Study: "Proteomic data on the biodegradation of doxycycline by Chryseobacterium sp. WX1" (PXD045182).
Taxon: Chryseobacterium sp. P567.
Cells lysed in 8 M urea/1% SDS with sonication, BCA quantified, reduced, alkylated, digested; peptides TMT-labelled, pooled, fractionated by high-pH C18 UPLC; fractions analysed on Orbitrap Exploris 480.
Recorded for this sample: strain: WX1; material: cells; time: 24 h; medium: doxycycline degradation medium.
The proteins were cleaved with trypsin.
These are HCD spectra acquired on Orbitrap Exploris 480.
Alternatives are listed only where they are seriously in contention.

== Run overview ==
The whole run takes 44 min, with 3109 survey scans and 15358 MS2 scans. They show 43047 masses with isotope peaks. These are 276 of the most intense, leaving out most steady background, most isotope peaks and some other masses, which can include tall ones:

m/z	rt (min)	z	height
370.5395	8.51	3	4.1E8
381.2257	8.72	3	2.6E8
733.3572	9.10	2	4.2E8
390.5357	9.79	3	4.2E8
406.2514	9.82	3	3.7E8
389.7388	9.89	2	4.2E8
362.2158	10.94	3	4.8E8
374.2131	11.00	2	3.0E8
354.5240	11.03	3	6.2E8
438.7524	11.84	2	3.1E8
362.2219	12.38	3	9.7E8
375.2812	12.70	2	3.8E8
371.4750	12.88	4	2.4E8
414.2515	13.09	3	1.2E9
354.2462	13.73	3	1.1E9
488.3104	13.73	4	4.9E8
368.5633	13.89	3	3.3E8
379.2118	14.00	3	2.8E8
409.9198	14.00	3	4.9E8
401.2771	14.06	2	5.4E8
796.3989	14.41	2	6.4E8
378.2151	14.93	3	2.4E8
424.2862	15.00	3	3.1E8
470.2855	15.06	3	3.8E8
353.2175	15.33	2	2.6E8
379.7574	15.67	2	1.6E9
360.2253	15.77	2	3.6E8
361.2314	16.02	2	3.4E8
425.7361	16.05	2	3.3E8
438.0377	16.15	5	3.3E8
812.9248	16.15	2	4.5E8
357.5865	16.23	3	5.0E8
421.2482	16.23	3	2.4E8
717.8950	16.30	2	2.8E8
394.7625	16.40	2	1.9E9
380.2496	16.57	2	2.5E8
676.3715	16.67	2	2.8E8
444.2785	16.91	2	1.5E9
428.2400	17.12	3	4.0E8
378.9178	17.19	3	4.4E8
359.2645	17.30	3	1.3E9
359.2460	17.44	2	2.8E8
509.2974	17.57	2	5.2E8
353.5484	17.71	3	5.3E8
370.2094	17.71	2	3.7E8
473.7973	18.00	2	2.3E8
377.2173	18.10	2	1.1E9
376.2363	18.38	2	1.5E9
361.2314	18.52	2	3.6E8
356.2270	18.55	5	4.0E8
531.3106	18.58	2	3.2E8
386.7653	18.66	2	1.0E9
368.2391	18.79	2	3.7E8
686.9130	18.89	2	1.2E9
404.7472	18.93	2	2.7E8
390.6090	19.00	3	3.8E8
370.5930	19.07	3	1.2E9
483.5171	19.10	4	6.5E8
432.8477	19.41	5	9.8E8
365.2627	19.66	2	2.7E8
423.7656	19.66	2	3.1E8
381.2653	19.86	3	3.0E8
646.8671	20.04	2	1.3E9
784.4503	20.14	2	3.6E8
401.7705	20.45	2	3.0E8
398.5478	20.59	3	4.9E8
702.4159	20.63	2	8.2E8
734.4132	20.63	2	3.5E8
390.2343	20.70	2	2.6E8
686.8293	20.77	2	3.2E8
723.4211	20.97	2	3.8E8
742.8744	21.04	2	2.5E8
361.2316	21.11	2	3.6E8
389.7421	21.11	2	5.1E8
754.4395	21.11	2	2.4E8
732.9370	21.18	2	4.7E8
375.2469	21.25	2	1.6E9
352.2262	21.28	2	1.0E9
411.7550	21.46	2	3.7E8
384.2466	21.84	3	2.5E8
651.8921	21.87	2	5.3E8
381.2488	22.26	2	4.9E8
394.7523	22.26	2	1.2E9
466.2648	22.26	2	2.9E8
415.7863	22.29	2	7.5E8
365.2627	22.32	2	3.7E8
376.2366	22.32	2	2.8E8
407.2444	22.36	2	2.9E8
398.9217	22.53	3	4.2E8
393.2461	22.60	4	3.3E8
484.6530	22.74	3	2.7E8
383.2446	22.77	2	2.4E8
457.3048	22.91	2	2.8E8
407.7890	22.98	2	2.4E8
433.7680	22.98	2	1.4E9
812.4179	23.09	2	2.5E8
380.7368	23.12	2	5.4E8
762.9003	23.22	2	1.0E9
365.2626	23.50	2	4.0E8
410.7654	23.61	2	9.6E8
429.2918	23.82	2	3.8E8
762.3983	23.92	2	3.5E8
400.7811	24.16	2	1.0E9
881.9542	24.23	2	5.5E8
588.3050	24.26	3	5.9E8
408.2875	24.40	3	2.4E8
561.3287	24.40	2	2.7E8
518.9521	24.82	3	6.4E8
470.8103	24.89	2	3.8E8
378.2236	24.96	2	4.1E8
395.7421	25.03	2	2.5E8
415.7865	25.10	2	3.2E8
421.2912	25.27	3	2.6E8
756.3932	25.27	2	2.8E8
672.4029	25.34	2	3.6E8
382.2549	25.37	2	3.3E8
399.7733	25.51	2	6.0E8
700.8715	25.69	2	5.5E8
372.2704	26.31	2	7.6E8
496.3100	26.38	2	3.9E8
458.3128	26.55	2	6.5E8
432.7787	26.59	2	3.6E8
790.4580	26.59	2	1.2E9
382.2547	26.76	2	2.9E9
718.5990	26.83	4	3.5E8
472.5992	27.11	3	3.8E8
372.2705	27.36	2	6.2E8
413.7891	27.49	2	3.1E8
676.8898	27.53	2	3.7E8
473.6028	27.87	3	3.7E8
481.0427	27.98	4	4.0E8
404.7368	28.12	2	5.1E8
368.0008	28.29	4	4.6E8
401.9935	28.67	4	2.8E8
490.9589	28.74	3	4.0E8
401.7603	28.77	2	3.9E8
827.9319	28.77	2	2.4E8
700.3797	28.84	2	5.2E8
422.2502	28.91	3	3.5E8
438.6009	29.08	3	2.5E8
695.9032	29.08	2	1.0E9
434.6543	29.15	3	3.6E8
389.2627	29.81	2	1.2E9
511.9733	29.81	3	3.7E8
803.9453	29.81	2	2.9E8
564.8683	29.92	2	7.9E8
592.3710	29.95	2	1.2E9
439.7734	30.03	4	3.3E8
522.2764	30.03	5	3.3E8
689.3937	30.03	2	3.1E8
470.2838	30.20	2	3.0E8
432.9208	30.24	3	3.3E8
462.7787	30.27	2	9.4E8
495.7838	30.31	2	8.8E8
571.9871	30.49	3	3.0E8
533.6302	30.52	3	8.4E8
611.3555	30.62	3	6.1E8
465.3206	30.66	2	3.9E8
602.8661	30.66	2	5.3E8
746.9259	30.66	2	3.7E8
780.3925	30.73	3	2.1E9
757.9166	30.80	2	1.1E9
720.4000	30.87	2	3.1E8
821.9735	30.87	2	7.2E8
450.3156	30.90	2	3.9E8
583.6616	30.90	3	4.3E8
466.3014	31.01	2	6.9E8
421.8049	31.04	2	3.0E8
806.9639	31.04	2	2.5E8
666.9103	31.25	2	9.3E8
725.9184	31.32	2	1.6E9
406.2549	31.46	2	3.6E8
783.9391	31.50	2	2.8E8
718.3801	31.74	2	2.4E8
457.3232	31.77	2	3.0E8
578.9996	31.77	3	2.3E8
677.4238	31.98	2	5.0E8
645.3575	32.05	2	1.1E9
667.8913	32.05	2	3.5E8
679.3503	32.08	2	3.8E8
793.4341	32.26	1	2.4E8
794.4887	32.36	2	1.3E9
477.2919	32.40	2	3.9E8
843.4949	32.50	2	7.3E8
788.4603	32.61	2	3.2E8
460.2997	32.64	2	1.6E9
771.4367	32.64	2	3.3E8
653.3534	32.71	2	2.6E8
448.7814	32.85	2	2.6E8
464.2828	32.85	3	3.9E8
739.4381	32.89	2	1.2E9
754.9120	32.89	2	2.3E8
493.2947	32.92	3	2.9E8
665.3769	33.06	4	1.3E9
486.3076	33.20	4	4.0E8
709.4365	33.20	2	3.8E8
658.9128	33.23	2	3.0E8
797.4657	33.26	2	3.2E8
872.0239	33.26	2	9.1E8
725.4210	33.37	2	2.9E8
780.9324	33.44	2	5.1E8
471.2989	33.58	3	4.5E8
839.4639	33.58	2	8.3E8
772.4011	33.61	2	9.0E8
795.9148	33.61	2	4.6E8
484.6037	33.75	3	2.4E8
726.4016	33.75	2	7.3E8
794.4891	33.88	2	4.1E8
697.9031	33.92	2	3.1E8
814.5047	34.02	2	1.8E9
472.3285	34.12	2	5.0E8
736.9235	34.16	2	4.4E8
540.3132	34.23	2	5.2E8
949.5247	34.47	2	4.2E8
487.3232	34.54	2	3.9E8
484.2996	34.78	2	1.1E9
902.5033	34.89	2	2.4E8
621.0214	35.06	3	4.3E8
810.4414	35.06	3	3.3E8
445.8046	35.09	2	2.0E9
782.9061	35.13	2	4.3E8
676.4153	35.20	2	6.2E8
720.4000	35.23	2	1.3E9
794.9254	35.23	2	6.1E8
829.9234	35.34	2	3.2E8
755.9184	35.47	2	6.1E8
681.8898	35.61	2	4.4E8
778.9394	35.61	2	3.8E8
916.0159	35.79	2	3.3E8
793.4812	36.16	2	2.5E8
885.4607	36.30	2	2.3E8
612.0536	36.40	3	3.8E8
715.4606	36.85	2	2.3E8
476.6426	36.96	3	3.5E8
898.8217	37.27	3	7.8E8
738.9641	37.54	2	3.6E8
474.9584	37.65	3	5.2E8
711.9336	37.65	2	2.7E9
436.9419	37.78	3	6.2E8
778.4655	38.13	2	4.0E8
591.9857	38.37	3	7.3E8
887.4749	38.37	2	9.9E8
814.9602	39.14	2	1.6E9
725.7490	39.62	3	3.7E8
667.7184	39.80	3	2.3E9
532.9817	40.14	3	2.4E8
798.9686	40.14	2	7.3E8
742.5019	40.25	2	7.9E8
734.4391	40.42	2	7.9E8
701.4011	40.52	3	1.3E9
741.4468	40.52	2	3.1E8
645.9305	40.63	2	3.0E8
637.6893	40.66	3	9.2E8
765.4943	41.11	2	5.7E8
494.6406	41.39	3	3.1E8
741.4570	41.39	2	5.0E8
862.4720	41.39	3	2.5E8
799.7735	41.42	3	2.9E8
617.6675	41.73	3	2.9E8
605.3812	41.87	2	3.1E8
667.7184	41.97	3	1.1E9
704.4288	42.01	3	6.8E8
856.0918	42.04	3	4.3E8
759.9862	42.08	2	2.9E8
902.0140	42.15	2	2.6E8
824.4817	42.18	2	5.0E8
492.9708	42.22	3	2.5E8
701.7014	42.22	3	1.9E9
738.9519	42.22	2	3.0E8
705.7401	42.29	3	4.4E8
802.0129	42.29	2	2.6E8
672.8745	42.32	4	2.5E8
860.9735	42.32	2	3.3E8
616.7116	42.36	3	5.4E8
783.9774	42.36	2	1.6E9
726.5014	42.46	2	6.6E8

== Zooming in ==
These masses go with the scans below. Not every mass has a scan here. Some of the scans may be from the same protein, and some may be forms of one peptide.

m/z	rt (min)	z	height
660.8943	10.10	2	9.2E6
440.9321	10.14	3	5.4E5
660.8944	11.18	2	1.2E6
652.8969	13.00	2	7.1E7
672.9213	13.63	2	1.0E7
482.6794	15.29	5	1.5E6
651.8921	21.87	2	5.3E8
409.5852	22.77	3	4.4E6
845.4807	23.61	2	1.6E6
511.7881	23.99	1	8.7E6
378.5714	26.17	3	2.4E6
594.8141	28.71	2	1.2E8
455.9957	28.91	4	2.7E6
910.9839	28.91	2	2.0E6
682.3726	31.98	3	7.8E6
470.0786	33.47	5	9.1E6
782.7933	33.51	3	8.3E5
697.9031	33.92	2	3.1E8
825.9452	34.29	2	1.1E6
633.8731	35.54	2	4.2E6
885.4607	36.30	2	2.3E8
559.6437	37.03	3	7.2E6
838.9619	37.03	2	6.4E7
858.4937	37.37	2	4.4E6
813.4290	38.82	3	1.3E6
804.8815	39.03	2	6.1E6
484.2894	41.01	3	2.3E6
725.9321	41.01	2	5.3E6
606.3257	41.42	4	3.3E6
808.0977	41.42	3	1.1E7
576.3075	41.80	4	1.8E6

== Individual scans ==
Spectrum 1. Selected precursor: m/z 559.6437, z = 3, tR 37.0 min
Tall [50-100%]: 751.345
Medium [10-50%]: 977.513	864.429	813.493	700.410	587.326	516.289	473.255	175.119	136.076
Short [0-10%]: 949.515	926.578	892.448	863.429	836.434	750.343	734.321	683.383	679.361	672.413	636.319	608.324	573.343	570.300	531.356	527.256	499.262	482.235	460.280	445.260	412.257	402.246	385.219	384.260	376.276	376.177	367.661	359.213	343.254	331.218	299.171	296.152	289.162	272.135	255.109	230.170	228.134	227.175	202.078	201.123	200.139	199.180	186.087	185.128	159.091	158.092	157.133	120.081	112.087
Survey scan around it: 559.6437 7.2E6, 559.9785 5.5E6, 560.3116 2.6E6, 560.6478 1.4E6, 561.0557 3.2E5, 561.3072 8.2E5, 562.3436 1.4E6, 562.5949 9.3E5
Leading candidate: [+229.1629]-ENYDIILANINR
Confidence in the match: near certain, 99%
Protein: Ribosomal protein L11 methyltransferase (prmA, A0A411DR38, Chryseobacterium indologenes)
Peak annotations:
y_1: 175.119
y_2: 289.162
y_3: 402.246
y_4: 516.289
y_5: 587.326
y_6: 700.410
y_7: 813.493
y_8: 926.578
b_1: 359.213
b_2: 473.255
b_3: 636.319
b_4: 751.345
b_5: 864.429
b_6: 977.513
y_1-NH3: 158.092
y_2-NH3: 272.135
y_3-NH3: 385.219
y_4-NH3: 499.262
y_5-NH3: 570.300
y_6-NH3: 683.383
b_4-NH3: 734.321
a_1: 331.218
a_2: 445.260
a_3: 608.324
a_5: 836.434
a_6: 949.515
internal LA-CO: 157.133
internal LA: 185.128
internal AN: 186.087
internal II-CO: 199.180
internal NI-CO: 200.139
internal II: 227.175
internal NI: 228.134
internal LAN: 299.171
internal ILAN: 412.257
imm. R-NH3: 112.087
imm. Y: 136.076
cleaved tag: 230.170

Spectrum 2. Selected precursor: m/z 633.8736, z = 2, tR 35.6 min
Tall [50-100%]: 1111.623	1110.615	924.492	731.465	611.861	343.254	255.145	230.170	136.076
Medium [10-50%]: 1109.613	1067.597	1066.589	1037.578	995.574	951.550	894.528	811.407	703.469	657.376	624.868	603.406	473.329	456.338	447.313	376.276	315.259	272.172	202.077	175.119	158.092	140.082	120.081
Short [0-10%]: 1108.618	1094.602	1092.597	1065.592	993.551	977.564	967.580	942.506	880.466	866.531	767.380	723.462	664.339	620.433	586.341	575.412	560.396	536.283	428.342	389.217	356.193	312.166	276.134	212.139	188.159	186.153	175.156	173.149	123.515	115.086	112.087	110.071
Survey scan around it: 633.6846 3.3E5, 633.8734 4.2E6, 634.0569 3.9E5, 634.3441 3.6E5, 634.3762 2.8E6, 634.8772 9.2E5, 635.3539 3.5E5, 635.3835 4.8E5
Leading candidate: [+229.1629]-LIFQYTPR
Confidence in the match: near certain, 99%
Protein: S9 family peptidase (EU348_11230, A0A411DMX8, Chryseobacterium indologenes)
Peak annotations:
y_1: 175.119
y_2: 272.172
y_4: 536.283
y_5: 664.339
y_6: 811.407
y_7: 924.492
b_1: 343.254
b_2: 456.338
b_3: 603.406
b_4: 731.465
b_5: 894.528
b_6: 995.574
y_1-NH3: 158.092
y_2-NH3: 255.145
y_3-NH3: 356.193
b_6-H2O: 977.564
a_1: 315.259
a_2: 428.342
a_3: 575.412
a_4: 703.469
a_5: 866.531
a_6: 967.580
precursor-H2O^2: 624.868
internal FQ: 276.134
internal IFQ: 389.217
imm. R-NH3: 112.087
imm. F: 120.081
imm. Y: 136.076
cleaved tag: 230.170

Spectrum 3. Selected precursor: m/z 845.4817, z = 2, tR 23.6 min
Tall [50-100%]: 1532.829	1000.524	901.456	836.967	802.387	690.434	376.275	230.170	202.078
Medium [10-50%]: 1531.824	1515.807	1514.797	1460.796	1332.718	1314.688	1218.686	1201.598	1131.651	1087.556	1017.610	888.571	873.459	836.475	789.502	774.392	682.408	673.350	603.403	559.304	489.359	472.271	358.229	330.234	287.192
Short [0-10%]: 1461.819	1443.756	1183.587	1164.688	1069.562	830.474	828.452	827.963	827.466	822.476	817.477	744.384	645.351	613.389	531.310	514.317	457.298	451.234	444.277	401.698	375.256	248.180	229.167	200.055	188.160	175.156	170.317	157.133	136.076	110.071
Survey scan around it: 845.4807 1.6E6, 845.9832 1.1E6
Leading candidate: [+229.1629]-GANSNEVVSNIK[+229.1629]
Confidence in the match: near certain, 99%
Protein: Acriflavine resistance protein B (AOB46_14785, A0A0N0ZUF6, Chryseobacterium indologenes)
Peak annotations:
y_1: 376.275
y_2: 489.359
y_3: 603.403
y_4: 690.434
y_5: 789.502
y_6: 888.571
y_7: 1017.610
y_8: 1131.651
y_9: 1218.686
b_1: 287.192
b_2: 358.229
b_3: 472.271
b_4: 559.304
b_5: 673.350
b_6: 802.387
b_7: 901.456
b_8: 1000.524
b_9: 1087.556
b_10: 1201.598
b_11: 1314.688
b_10-H2O: 1183.587
a_2: 330.234
a_3: 444.277
a_4: 531.310
a_5: 645.351
a_6: 774.392
a_7: 873.459
precursor-H2O^2: 836.475
precursor-NH3^2: 836.967
cleaved tag: 230.170

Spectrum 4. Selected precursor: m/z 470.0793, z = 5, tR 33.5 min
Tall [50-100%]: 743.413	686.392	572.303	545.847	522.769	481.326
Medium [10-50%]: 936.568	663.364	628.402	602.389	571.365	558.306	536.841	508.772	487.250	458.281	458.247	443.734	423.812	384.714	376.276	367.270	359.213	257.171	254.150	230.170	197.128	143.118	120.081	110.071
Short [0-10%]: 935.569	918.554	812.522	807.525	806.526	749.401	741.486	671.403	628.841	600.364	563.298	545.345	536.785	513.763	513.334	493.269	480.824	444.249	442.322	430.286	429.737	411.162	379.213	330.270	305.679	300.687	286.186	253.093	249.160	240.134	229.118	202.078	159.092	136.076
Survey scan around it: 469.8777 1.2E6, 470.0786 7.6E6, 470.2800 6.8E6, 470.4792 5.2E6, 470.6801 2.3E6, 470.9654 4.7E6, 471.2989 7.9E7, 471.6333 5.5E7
Leading candidate: ASHDK[+229.1629]FEVLEDLK[+229.1629]K[+229.1629]
Confidence in the match: near certain, 99%
Protein: PA2169 family four-helix-bundle protein (EU348_09860, A0A411DMF9, Chryseobacterium indologenes)
Peak annotations:
y_1: 376.276
y_2^2: 367.270
y_3^2: 423.812
y_4^2: 481.326
y_5^2: 545.847
y_6^2: 602.389
b_4: 411.162
b_5^2: 384.714
b_6^2: 458.247
b_7^2: 522.769
b_8^2: 572.303
b_9^2: 628.841
y_5-H2O^2: 536.841
b_7-H2O^2: 513.763
b_8-H2O^2: 563.298
internal EV: 229.118
internal HD: 253.093
internal DK[+229.1629]FE: 749.401
imm. H: 110.071
imm. F: 120.081
cleaved tag: 230.170

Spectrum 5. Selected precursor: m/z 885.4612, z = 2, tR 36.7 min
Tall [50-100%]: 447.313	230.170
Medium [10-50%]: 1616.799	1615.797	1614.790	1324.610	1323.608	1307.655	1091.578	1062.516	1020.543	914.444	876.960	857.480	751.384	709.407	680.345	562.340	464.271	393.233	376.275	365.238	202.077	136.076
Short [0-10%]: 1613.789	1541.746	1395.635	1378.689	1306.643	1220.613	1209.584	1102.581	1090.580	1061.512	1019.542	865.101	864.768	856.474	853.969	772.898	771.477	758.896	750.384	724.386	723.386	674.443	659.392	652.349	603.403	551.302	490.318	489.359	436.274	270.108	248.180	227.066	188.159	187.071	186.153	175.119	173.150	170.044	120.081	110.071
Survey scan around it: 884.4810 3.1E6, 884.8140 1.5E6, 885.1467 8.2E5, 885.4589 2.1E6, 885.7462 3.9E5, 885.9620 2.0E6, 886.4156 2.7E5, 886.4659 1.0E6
Leading candidate: [+229.1629]-YASEAYFFDAK[+229.1629]
Confidence in the match: near certain, 99%
Protein: S9 family peptidase (EU348_11230, A0A411DMX8, Chryseobacterium indologenes)
Peak annotations:
y_1: 376.275
y_2: 447.313
y_3: 562.340
y_4: 709.407
y_5: 856.474
y_6: 1019.542
y_7: 1090.580
y_9: 1306.643
b_1: 393.233
b_2: 464.271
b_3: 551.302
b_4: 680.345
b_5: 751.384
b_6: 914.444
b_7: 1061.512
b_9: 1323.608
a_1: 365.238
a_2: 436.274
a_4: 652.349
a_5: 723.386
internal DA: 187.071
imm. F: 120.081
imm. Y: 136.076
cleaved tag: 230.170

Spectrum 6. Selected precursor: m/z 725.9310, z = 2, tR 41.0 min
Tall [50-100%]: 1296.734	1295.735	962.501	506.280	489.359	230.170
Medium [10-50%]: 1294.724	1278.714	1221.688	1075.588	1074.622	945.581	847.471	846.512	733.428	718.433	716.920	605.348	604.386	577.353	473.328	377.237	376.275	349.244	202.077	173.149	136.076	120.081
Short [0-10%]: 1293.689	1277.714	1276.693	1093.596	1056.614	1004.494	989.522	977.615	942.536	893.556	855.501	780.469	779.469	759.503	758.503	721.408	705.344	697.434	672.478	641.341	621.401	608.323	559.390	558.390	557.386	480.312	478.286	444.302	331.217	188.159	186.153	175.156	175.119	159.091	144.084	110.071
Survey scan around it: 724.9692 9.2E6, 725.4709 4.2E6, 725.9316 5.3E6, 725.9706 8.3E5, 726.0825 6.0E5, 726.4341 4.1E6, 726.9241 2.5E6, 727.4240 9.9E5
Leading candidate: [+229.1629]-FEVLEDLK[+229.1629]
Confidence in the match: near certain, 98%
Protein: PA2169 family four-helix-bundle protein (EU348_09860, A0A411DMF9, Chryseobacterium indologenes)
Peak annotations:
y_1: 376.275
y_2: 489.359
y_3: 604.386
y_4: 733.428
y_5: 846.512
y_6: 945.581
y_7: 1074.622
b_1: 377.237
b_2: 506.280
b_3: 605.348
b_4: 718.433
b_5: 847.471
b_6: 962.501
b_7: 1075.588
y_7-H2O: 1056.614
a_1: 349.244
a_2: 478.286
a_3: 577.353
precursor-H2O^2: 716.920
imm. F: 120.081
cleaved tag: 230.170

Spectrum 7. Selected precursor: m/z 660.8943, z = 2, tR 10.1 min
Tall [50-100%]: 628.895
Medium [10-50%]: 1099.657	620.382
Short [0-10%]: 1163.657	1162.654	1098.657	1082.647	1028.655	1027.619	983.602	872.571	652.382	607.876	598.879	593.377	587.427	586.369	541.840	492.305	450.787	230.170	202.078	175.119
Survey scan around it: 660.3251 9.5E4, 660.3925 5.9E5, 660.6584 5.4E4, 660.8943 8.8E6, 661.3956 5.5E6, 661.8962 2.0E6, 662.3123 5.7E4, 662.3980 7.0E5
Leading candidate: [+229.1629]-K[+229.1629]ANQM[+15.9949]VR
Confidence in the match: very likely, 90%
Protein: Large ribosomal subunit protein uL1 (rplA, A0A1Z3W5K2, Chryseobacterium indologenes)
Peak annotations:
y_1: 175.119
b_1: 587.427
b_4^2: 450.787
b_5-CH4SO: 983.602
precursor-CH4SO^2: 628.895
precursor-NH3^2: 652.382
cleaved tag: 230.170

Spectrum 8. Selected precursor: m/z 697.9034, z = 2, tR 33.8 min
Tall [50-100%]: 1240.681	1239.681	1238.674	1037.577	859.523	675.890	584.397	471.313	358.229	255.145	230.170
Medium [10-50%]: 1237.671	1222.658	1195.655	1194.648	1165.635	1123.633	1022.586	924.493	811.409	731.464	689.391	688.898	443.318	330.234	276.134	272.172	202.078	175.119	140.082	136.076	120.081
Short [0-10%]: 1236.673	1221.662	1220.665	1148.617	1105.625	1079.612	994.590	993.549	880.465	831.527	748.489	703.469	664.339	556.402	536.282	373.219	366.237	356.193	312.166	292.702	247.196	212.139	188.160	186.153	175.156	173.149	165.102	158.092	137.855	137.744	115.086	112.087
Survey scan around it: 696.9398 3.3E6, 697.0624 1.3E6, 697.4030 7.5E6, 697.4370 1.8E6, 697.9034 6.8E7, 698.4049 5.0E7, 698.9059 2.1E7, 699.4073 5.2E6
Against scan 2, this peptide measures about 128.06 Da heavier. Shared peaks include that scan's y_1, y_2, y_4, y_5, y_6 and y_7. Moved by the same mass: scan 2's b_1 to 471.313 (b_2 here), b_2 to 584.397 (b_3 here), b_3 to 731.464 (b_4 here), b_4 to 859.523 (b_5 here), b_5 to 1022.586 (b_6 here).
Leading candidate: [+229.1629]-QLIFQYTPR
Confidence in the match: near certain, 99%
Protein: S9 family peptidase (EU348_11230, A0A411DMX8, Chryseobacterium indologenes)
Peak annotations:
y_1: 175.119
y_2: 272.172
y_3: 373.219
y_4: 536.282
y_5: 664.339
y_6: 811.409
y_7: 924.493
y_8: 1037.577
b_1: 358.229
b_2: 471.313
b_3: 584.397
b_4: 731.464
b_5: 859.523
b_6: 1022.586
b_7: 1123.633
y_1-NH3: 158.092
y_2-NH3: 255.145
y_3-NH3: 356.193
b_7-H2O: 1105.625
a_1: 330.234
a_2: 443.318
a_3: 556.402
a_4: 703.469
a_5: 831.527
a_6: 994.590
precursor-H2O^2: 688.898
precursor-NH3^2: 689.391
internal FQ: 276.134
imm. R-NH3: 112.087
imm. F: 120.081
imm. Y: 136.076
cleaved tag: 230.170

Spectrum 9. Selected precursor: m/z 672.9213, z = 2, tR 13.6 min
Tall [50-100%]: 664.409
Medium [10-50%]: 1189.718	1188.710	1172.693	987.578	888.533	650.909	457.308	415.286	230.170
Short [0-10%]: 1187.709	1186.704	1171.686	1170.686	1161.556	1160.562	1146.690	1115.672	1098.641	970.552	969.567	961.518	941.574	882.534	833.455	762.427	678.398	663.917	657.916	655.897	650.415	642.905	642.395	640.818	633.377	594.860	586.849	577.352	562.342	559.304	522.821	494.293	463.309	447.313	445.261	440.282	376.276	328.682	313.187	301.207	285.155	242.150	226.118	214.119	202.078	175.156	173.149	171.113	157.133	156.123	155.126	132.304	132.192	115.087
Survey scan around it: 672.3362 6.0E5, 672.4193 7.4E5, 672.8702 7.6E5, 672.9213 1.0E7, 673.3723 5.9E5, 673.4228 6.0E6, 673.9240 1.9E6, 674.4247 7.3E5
Leading candidate: [+229.1629]-ARPLTNSK[+229.1629]
Confidence in the match: likely, 80%
Not ruled out: another sequence or form [long shot, 20%]
Protein: S9 family peptidase (EU348_11230, A0A411DMX8, Chryseobacterium indologenes), if the peptide is right
Peak annotations:
y_1: 376.276
y_2: 463.309
y_3: 577.352
y_4: 678.398
y_6: 888.533
y_7^2: 522.821
b_1: 301.207
b_2: 457.308
b_6: 882.534
b_7: 969.567
b_2-NH3: 440.282
b_4-NH3: 650.415
a_7: 941.574
precursor-H2O^2: 663.917
precursor-NH3^2: 664.409
cleaved tag: 230.170

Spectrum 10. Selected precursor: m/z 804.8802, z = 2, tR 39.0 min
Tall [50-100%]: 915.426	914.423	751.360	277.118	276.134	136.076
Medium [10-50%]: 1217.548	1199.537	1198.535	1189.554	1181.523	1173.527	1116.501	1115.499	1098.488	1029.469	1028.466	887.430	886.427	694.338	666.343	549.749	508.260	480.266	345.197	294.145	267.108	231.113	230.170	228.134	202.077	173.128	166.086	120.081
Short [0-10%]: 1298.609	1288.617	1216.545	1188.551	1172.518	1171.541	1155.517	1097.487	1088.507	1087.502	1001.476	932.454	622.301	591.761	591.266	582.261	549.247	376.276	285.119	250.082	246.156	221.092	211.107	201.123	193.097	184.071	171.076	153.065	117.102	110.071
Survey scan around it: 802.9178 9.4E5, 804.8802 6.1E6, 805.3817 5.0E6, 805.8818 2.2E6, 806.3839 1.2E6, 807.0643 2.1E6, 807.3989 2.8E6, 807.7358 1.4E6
Leading candidate: [+229.1629]-DYWGYNSTVQF
Confidence in the match: near certain, 99%
Protein: S9 family peptidase (EU348_11230, A0A411DMX8, Chryseobacterium indologenes)
Peak annotations:
y_1: 166.086
y_2: 294.145
y_8: 915.426
b_1: 345.197
b_2: 508.260
b_3: 694.338
b_4: 751.360
b_5: 914.423
b_6: 1028.466
b_7: 1115.499
b_8: 1216.545
y_2-H2O: 276.134
y_2-NH3: 277.118
b_7-H2O: 1097.487
b_8-H2O: 1198.535
a_2: 480.266
a_3: 666.343
a_5: 886.427
a_7: 1087.502
a_8: 1188.551
internal TV-CO: 173.128
internal GY-CO: 193.097
internal TV: 201.123
internal GY: 221.092
internal VQ: 228.134
imm. F: 120.081
imm. Y: 136.076
cleaved tag: 230.170

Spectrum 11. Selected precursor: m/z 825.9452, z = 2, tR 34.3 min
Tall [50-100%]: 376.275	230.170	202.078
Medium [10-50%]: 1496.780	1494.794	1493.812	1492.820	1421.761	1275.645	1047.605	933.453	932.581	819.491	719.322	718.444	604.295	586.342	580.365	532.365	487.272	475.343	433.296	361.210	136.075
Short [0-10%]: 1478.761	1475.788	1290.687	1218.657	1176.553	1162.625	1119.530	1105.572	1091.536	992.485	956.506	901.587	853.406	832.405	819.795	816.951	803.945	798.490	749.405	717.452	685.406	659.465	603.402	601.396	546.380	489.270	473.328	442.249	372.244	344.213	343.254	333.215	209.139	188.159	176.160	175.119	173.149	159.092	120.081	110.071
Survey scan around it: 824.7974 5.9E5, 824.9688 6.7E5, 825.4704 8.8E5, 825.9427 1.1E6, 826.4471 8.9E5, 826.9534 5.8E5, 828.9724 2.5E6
Leading candidate: [+229.1629]-MQDDITWGVK[+229.1629]
Confidence in the match: very likely, 90%
Protein: S9 family peptidase (EU348_11230, A0A411DMX8, Chryseobacterium indologenes)
Peak annotations:
y_1: 376.275
y_2: 475.343
y_3: 532.365
y_4: 718.444
y_5: 819.491
y_6: 932.581
y_7: 1047.605
y_8: 1162.625
y_9: 1290.687
b_1: 361.210
b_2: 489.270
b_3: 604.295
b_4: 719.322
b_5: 832.405
b_6: 933.453
b_7: 1119.530
b_8: 1176.553
a_1: 333.215
a_7: 1091.536
precursor-H2O^2: 816.951
imm. W: 159.092
cleaved tag: 230.170

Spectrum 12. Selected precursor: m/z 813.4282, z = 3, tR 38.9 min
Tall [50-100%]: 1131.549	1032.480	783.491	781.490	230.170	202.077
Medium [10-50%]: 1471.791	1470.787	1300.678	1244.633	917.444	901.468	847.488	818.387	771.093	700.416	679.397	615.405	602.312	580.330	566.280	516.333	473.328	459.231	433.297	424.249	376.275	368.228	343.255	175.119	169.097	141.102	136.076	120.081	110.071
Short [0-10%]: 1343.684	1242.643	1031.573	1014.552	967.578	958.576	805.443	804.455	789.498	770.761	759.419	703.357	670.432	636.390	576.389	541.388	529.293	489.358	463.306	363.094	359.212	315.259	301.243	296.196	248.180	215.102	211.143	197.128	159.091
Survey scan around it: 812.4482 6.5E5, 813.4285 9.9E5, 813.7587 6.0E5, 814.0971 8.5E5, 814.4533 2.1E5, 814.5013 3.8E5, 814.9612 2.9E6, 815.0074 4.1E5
Leading candidate: [+229.1629]-EGWTDVDVIVTM[+15.9949]PAVM[+15.9949]GK[+229.1629]
Confidence in the match: near certain, 99%
Protein: Large ribosomal subunit protein uL1 (rplA, A0A1Z3W5K2, Chryseobacterium indologenes)
Peak annotations:
y_1: 376.275
y_2: 433.297
y_3: 580.330
y_4: 679.397
y_6: 847.488
y_6^2: 424.249
b_1: 359.212
b_3: 602.312
b_4: 703.357
b_5: 818.387
b_6: 917.444
b_7: 1032.480
b_8: 1131.549
b_9: 1244.633
y_3-CH4SO: 516.333
y_4-CH4SO: 615.405
y_6-CH4SO: 783.491
y_8-CH4SO: 1031.573
imm. W: 159.091
cleaved tag: 230.170

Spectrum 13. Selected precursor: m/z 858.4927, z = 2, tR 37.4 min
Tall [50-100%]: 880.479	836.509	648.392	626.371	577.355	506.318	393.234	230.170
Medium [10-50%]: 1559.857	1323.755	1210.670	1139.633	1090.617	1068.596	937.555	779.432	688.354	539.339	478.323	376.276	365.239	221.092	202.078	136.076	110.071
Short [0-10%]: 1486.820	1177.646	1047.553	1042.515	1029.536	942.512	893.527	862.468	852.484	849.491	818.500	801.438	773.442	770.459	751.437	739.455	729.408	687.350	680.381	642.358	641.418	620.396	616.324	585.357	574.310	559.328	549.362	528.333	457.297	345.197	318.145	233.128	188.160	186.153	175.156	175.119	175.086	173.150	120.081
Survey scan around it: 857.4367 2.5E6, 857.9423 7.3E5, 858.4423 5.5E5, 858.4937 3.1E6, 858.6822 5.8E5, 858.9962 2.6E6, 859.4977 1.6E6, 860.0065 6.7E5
Leading candidate: [+229.1629]-YLAAMTPISYK[+229.1629]
Confidence in the match: near certain, 99%
Protein: S9 family peptidase (EU348_11230, A0A411DMX8, Chryseobacterium indologenes)
Peak annotations:
y_1: 376.276
y_2: 539.339
y_3: 626.371
y_4: 739.455
y_5: 836.509
y_6: 937.555
y_7: 1068.596
y_8: 1139.633
y_9: 1210.670
y_10: 1323.755
b_1: 393.234
b_2: 506.318
b_3: 577.355
b_4: 648.392
b_5: 779.432
b_6: 880.479
b_8: 1090.617
b_9: 1177.646
y_5-H2O: 818.500
b_6-H2O: 862.468
a_1: 365.239
a_2: 478.323
a_3: 549.362
a_4: 620.396
a_5: 751.437
a_6: 852.484
precursor-H2O^2: 849.491
imm. Y: 136.076
cleaved tag: 230.170

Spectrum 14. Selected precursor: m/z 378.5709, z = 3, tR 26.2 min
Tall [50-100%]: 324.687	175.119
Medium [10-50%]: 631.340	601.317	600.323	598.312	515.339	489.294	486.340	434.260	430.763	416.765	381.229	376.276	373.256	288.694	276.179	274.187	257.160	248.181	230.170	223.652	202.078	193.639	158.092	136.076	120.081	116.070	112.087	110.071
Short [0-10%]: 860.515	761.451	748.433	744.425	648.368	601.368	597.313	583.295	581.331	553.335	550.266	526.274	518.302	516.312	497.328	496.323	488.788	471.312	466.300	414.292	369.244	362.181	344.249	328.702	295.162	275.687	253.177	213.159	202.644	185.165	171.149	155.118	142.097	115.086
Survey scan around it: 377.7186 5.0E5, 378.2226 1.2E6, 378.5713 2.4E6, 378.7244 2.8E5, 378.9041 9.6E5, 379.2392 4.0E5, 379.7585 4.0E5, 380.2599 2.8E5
Leading candidate: [+229.1629]-RFDLVVR
Confidence in the match: near certain, 99%
Protein: Acriflavine resistance protein B (AOB46_14785, A0A0N0ZUF6, Chryseobacterium indologenes)
Peak annotations:
y_1: 175.119
y_2: 274.187
y_3: 373.256
y_4: 486.340
y_5: 601.368
y_6: 748.433
b_1^2: 193.639
b_3: 648.368
b_3^2: 324.687
b_4: 761.451
b_4^2: 381.229
b_5: 860.515
b_5^2: 430.763
y_1-NH3: 158.092
y_2-NH3: 257.160
b_2-NH3: 516.312
b_3-NH3: 631.340
b_4-NH3: 744.425
internal LV-CO: 185.165
internal LV: 213.159
imm. R-NH3: 112.087
imm. F: 120.081
cleaved tag: 230.170

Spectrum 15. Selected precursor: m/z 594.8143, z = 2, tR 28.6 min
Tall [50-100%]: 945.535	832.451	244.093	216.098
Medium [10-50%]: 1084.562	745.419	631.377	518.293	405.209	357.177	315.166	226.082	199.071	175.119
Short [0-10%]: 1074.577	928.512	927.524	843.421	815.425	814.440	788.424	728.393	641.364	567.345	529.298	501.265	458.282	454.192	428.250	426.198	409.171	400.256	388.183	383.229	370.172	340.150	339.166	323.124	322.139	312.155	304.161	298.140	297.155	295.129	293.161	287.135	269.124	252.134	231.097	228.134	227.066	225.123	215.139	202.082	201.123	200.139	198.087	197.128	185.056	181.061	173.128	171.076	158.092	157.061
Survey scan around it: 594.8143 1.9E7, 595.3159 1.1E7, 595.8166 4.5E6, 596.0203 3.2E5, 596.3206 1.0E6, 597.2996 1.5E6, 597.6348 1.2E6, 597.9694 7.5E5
Leading candidate: NELSNLITER
Confidence in the match: near certain, 99%
Protein: PA2169 family four-helix-bundle protein (EU348_09860, A0A411DMF9, Chryseobacterium indologenes)
Peak annotations:
y_1: 175.119
y_2: 304.161
y_3: 405.209
y_4: 518.293
y_5: 631.377
y_6: 745.419
y_7: 832.451
y_8: 945.535
y_9: 1074.577
b_2: 244.093
b_3: 357.177
y_1-NH3: 158.092
y_2-NH3: 287.135
y_3-NH3: 388.183
y_4-NH3: 501.265
y_6-NH3: 728.393
y_7-H2O: 814.440
y_7-NH3: 815.425
y_8-H2O: 927.524
y_8-NH3: 928.512
b_2-H2O: 226.082
b_2-NH3: 227.066
b_3-H2O: 339.166
b_3-NH3: 340.150
b_4-H2O: 426.198
a_2: 216.098
internal LS-CO: 173.128
internal IT-H2O: 197.128
internal NL-CO: 200.139
internal LS: 201.123
internal SN: 202.082
internal IT: 215.139
internal NL: 228.134
internal TE: 231.097
internal LSN-H2O: 297.155
internal LSN: 315.166
internal LSNL: 428.250

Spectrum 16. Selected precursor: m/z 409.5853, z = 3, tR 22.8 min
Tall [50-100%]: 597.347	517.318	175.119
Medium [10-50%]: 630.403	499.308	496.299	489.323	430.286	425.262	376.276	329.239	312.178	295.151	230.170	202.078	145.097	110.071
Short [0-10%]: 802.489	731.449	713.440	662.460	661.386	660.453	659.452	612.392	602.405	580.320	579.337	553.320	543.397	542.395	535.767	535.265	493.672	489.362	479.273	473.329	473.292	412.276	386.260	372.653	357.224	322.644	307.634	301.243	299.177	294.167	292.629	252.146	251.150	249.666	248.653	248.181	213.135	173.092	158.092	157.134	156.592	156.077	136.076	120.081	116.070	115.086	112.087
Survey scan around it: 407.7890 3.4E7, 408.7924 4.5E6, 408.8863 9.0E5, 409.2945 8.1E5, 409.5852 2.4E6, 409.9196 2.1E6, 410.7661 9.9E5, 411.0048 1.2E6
Leading candidate: [+229.1629]-VTSITALHR
Confidence in the match: near certain, 99%
Protein: AraC family transcriptional regulator (EU348_07915, A0A411DLD3, Chryseobacterium indologenes)
Peak annotations:
y_1: 175.119
y_2: 312.178
y_2^2: 156.592
y_3: 425.262
y_3^2: 213.135
y_4: 496.299
y_4^2: 248.653
y_5: 597.347
y_5^2: 299.177
b_1: 329.239
b_2: 430.286
b_3: 517.318
b_4: 630.403
b_5: 731.449
b_6: 802.489
y_1-NH3: 158.092
y_2-H2O: 294.167
y_2-NH3: 295.151
y_4-NH3: 479.273
y_5-H2O: 579.337
y_5-NH3: 580.320
b_2-H2O: 412.276
b_3-H2O: 499.308
b_4-H2O: 612.392
b_5-H2O: 713.440
a_1: 301.243
a_3: 489.323
a_4: 602.405
internal TA-CO: 145.097
internal TA: 173.092
internal LH: 251.150
imm. H: 110.071
imm. R-NH3: 112.087
cleaved tag: 230.170

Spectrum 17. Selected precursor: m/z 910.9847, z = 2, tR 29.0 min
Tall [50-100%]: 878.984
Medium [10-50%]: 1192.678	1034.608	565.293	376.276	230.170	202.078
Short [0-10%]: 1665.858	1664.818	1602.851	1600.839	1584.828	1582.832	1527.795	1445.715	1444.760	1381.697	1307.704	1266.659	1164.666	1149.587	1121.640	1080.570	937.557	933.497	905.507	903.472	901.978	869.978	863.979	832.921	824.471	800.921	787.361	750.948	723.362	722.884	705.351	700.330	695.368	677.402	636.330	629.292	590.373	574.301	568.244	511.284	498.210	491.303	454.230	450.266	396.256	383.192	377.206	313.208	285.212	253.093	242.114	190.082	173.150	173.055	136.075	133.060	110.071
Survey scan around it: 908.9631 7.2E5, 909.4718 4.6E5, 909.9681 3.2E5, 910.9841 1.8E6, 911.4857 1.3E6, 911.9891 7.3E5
Leading candidate: [+229.1629]-M[+15.9949]HDASPLFSVDK[+229.1629]
Confidence in the match: near certain, 99%
Protein: S9 family peptidase (EU348_11230, A0A411DMX8, Chryseobacterium indologenes)
Peak annotations:
y_1: 376.276
y_2: 491.303
y_3: 590.373
y_4: 677.402
y_5: 824.471
y_6: 937.557
y_7: 1034.608
y_8: 1121.640
y_9: 1192.678
y_10: 1307.704
y_11: 1444.760
y_11^2: 722.884
b_1: 377.206
b_3: 629.292
b_4: 700.330
b_5: 787.361
b_2-CH4SO: 450.266
b_3-CH4SO: 565.293
b_4-CH4SO: 636.330
b_5-CH4SO: 723.362
b_7-CH4SO: 933.497
b_8-CH4SO: 1080.570
b_11-CH4SO: 1381.697
precursor-CH4SO^2: 878.984
precursor-H2O^2: 901.978
imm. H: 110.071
cleaved tag: 230.170

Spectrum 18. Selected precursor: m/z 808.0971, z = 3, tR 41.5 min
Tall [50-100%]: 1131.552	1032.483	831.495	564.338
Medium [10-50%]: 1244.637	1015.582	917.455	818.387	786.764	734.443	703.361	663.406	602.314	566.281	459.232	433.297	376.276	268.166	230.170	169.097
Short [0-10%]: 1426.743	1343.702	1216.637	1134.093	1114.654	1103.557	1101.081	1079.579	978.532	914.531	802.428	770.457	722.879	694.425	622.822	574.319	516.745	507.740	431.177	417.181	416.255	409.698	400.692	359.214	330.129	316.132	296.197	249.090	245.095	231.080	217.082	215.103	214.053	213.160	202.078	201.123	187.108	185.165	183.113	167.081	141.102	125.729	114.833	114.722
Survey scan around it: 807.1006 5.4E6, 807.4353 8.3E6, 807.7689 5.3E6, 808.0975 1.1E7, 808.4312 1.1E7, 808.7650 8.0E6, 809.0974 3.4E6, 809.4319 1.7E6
Against scan 12, the neutral mass is about 15.99 Da lighter. The peaks in common include scan 12's b_4, b_5, b_6, b_7, b_8, b_9, y_1 and y_2. Moved by the same mass, divided by the ion's charge: that scan's y_3 to 564.338, y_4 to 663.406, y_6 to 831.495, y_6^2 to 416.255.
Leading candidate: [+229.1629]-EGWTDVDVIVTM[+15.9949]PAVMGK[+229.1629]
Confidence in the match: near certain, 99%
Protein: Large ribosomal subunit protein uL1 (rplA, A0A1Z3W5K2, Chryseobacterium indologenes)
Peak annotations:
y_1: 376.276
y_2: 433.297
y_3: 564.338
y_4: 663.406
y_5: 734.443
y_6: 831.495
y_6^2: 416.255
y_7: 978.532
y_8: 1079.579
b_1: 359.214
b_3: 602.314
b_4: 703.361
b_5: 818.387
b_6: 917.455
b_7: 1032.483
b_8: 1131.552
b_9: 1244.637
b_10: 1343.702
y_7-CH4SO: 914.531
y_8-CH4SO: 1015.582
y_9-CH4SO: 1114.654
b_11-H2O: 1426.743
a_3: 574.319
a_8: 1103.557
a_9: 1216.637
precursor-CH4SO^3: 786.764
precursor-NH3^3: 802.428
internal PA-CO: 141.102
internal PA: 169.097
internal VT-H2O: 183.113
internal VI-CO: 185.165
internal DV-CO: 187.108
internal VT: 201.123
internal VI: 213.160
internal DV: 215.103
internal TD: 217.082
internal TM[+15.9949]-H2O: 231.080
internal M[+15.9949]P: 245.095
internal TM[+15.9949]: 249.090
internal PAV: 268.166
internal M[+15.9949]PA: 316.132
internal DVD: 330.129
internal TM[+15.9949]PA: 417.181
internal TDVD: 431.177
cleaved tag: 230.170

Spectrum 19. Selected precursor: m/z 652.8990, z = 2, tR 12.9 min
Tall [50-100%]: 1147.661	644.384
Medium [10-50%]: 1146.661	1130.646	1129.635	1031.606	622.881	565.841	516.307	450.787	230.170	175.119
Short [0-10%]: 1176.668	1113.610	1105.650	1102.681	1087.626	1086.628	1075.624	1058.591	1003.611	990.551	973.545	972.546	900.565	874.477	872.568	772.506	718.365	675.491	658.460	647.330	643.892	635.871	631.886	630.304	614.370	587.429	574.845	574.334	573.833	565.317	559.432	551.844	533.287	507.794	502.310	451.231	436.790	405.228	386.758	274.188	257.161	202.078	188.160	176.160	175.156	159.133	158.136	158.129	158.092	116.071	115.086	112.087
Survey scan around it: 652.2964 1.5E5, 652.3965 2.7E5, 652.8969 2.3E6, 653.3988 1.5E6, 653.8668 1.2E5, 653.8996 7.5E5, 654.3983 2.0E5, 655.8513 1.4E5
Compared with scan 7, the neutral mass is about 15.99 Da lighter. Shared peaks include scan 7's b_1, b_4^2 and y_1.
Leading candidate: [+229.1629]-K[+229.1629]ANQMVR
Confidence in the match: near certain, 99%
Protein: Large ribosomal subunit protein uL1 (rplA, A0A1Z3W5K2, Chryseobacterium indologenes)
Peak annotations:
y_1: 175.119
y_2: 274.188
y_3: 405.228
y_4: 533.287
y_5: 647.330
y_6: 718.365
b_1: 587.429
b_2: 658.460
b_3: 772.506
b_4: 900.565
b_4^2: 450.787
b_5: 1031.606
b_5^2: 516.307
b_6^2: 565.841
y_1-NH3: 158.092
y_2-NH3: 257.161
y_5-NH3: 630.304
b_5-NH3^2: 507.794
a_1: 559.432
a_4: 872.568
a_5: 1003.611
precursor-H2O^2: 643.892
precursor-NH3^2: 644.384
imm. R-NH3: 112.087
cleaved tag: 230.170

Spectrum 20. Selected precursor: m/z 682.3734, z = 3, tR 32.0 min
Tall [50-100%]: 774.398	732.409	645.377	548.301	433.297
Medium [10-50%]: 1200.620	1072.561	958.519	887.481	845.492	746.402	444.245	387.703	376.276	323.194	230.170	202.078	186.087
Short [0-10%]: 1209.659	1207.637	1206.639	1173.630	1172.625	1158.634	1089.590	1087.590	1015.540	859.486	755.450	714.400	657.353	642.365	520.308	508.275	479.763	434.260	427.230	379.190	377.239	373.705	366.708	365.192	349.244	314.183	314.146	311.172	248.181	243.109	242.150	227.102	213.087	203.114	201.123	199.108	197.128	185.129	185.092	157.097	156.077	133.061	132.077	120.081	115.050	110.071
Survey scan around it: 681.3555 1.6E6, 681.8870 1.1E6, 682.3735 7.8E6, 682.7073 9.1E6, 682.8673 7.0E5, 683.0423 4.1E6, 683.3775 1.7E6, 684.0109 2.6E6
Leading candidate: [+229.1629]-FGNPEIAGGQLSPDGK[+229.1629]
Confidence in the match: near certain, 99%
Protein: S9 family peptidase (EU348_11230, A0A411DMX8, Chryseobacterium indologenes)
Peak annotations:
y_1: 376.276
y_2: 433.297
y_4: 645.377
y_4^2: 323.194
y_5: 732.409
y_5^2: 366.708
y_6: 845.492
y_9: 1087.590
y_10: 1158.634
b_1: 377.239
b_2: 434.260
b_3: 548.301
b_5: 774.398
b_6: 887.481
b_7: 958.519
b_8: 1015.540
b_9: 1072.561
b_10: 1200.620
y_4-H2O^2: 314.183
y_5-H2O: 714.400
a_1: 349.244
a_3: 520.308
a_5: 746.402
a_6: 859.486
a_10: 1172.625
internal GG: 115.050
internal SP-CO: 157.097
internal SP: 185.092
internal IA: 185.129
internal GQ: 186.087
internal PE-CO: 199.108
internal LS: 201.123
internal PD: 213.087
internal PE: 227.102
internal QL: 242.150
internal GGQ: 243.109
internal AGGQ: 314.146
imm. F: 120.081
cleaved tag: 230.170
a_10 13C: 1173.630

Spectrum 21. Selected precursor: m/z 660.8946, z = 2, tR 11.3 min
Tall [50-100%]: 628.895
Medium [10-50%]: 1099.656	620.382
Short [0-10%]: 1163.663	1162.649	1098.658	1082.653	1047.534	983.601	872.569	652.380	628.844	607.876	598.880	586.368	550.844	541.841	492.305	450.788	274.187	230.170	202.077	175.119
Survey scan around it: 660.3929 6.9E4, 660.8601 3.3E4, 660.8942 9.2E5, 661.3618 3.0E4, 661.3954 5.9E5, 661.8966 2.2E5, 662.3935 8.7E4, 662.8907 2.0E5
Against scan 19, this peptide measures about 15.99 Da heavier. The peaks in common include that scan's b_4^2, y_1 and y_2.
Leading candidate: [+229.1629]-K[+229.1629]ANQM[+15.9949]VR
Confidence in the match: very likely, 90%
Protein: Large ribosomal subunit protein uL1 (rplA, A0A1Z3W5K2, Chryseobacterium indologenes)
Peak annotations:
y_1: 175.119
y_2: 274.187
b_4^2: 450.788
b_5-CH4SO: 983.601
precursor-CH4SO^2: 628.895
precursor-NH3^2: 652.380
cleaved tag: 230.170

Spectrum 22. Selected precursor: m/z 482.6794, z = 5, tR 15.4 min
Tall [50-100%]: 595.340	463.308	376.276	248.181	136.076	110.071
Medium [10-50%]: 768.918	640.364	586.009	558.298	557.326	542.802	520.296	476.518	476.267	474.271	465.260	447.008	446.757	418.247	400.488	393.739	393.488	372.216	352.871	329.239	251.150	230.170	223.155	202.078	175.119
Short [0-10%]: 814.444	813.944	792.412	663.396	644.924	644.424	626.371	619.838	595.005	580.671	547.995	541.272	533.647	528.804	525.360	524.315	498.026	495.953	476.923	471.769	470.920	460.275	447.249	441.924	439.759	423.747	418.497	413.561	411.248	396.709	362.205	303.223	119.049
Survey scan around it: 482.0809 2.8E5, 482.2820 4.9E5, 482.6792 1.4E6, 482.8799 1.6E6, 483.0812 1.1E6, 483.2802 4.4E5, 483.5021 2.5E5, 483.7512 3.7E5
Leading candidate: no confident match

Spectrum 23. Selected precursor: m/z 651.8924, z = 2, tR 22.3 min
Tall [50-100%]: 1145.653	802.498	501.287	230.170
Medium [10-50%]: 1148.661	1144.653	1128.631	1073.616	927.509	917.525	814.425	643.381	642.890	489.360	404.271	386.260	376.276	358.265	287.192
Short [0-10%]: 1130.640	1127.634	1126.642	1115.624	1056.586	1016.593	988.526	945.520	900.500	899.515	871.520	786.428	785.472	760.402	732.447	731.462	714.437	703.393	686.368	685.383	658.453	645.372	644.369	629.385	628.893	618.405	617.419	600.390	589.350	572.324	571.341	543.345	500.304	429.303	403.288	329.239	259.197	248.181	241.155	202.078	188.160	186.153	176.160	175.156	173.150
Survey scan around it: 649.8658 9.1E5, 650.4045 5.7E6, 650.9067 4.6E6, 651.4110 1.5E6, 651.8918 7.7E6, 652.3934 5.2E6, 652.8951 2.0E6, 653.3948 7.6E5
Leading candidate: no reliable match

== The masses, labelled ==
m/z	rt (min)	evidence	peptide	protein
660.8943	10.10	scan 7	[+229.1629]-K[+229.1629]ANQM[+15.9949]VR	rplA
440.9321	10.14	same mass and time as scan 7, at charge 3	[+229.1629]-K[+229.1629]ANQM[+15.9949]VR	rplA
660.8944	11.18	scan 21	[+229.1629]-K[+229.1629]ANQM[+15.9949]VR	rplA
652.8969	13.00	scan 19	[+229.1629]-K[+229.1629]ANQMVR	rplA
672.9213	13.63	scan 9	[+229.1629]-ARPLTNSK[+229.1629] (uncertain)	S9 family peptidase (A0A411DMX8), if the peptide is right
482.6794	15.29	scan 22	no label	-
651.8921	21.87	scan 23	no label	-
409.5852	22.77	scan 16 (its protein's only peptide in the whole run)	[+229.1629]-VTSITALHR	AraC family transcriptional regulator (A0A411DLD3) (rests on one peptide)
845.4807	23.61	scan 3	[+229.1629]-GANSNEVVSNIK[+229.1629]	Acriflavine resistance protein B (A0A0N0ZUF6)
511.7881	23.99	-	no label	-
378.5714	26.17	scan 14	[+229.1629]-RFDLVVR	Acriflavine resistance protein B (A0A0N0ZUF6)
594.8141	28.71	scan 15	NELSNLITER	PA2169 family four-helix-bundle protein (A0A411DMF9)
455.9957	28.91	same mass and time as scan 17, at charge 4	[+229.1629]-M[+15.9949]HDASPLFSVDK[+229.1629]	S9 family peptidase (A0A411DMX8)
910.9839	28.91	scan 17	[+229.1629]-M[+15.9949]HDASPLFSVDK[+229.1629]	S9 family peptidase (A0A411DMX8)
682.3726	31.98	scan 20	[+229.1629]-FGNPEIAGGQLSPDGK[+229.1629]	S9 family peptidase (A0A411DMX8)
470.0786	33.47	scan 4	ASHDK[+229.1629]FEVLEDLK[+229.1629]K[+229.1629]	PA2169 family four-helix-bundle protein (A0A411DMF9)
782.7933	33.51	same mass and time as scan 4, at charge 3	ASHDK[+229.1629]FEVLEDLK[+229.1629]K[+229.1629]	PA2169 family four-helix-bundle protein (A0A411DMF9)
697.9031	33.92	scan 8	[+229.1629]-QLIFQYTPR	S9 family peptidase (A0A411DMX8)
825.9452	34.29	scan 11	[+229.1629]-MQDDITWGVK[+229.1629]	S9 family peptidase (A0A411DMX8)
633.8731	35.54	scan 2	[+229.1629]-LIFQYTPR	S9 family peptidase (A0A411DMX8)
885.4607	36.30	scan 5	[+229.1629]-YASEAYFFDAK[+229.1629]	S9 family peptidase (A0A411DMX8)
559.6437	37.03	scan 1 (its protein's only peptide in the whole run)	[+229.1629]-ENYDIILANINR	prmA (rests on one peptide)
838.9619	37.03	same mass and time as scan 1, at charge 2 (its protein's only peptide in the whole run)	[+229.1629]-ENYDIILANINR	prmA (rests on one peptide)
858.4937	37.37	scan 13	[+229.1629]-YLAAMTPISYK[+229.1629]	S9 family peptidase (A0A411DMX8)
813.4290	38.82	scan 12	[+229.1629]-EGWTDVDVIVTM[+15.9949]PAVM[+15.9949]GK[+229.1629]	rplA
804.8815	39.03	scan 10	[+229.1629]-DYWGYNSTVQF	S9 family peptidase (A0A411DMX8)
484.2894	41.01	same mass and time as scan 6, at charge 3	[+229.1629]-FEVLEDLK[+229.1629]	PA2169 family four-helix-bundle protein (A0A411DMF9)
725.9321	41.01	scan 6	[+229.1629]-FEVLEDLK[+229.1629]	PA2169 family four-helix-bundle protein (A0A411DMF9)
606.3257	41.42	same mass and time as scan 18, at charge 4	[+229.1629]-EGWTDVDVIVTM[+15.9949]PAVMGK[+229.1629]	rplA
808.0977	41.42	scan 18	[+229.1629]-EGWTDVDVIVTM[+15.9949]PAVMGK[+229.1629]	rplA
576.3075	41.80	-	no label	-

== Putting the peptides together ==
- Scans 2, 5, 8, 10, 11, 13, 17 and 20: 8 peptides of S9 family peptidase (EU348_11230, A0A411DMX8, Chryseobacterium indologenes). These scans cover residues 31-46, 344-354, 357-365, 374-384, 421-431, 466-475 and 557-568 of its 677 residues. Scan 9 may belong here too.
- Scans 3 and 14: 2 peptides of Acriflavine resistance protein B (AOB46_14785, A0A0N0ZUF6, Chryseobacterium indologenes). These scans cover residues 280-291 and 749-755 of its 1436 residues.
- Scans 4, 6 and 15: 3 peptides of PA2169 family four-helix-bundle protein (EU348_09860, A0A411DMF9, Chryseobacterium indologenes). These scans cover residues 54-63 and 137-150 of its 150 residues.
- Scans 7, 12, 18, 19 and 21: 2 peptides of Large ribosomal subunit protein uL1 (rplA, A0A1Z3W5K2, Chryseobacterium indologenes). These scans cover residues 54-60 and 106-123 of its 230 residues.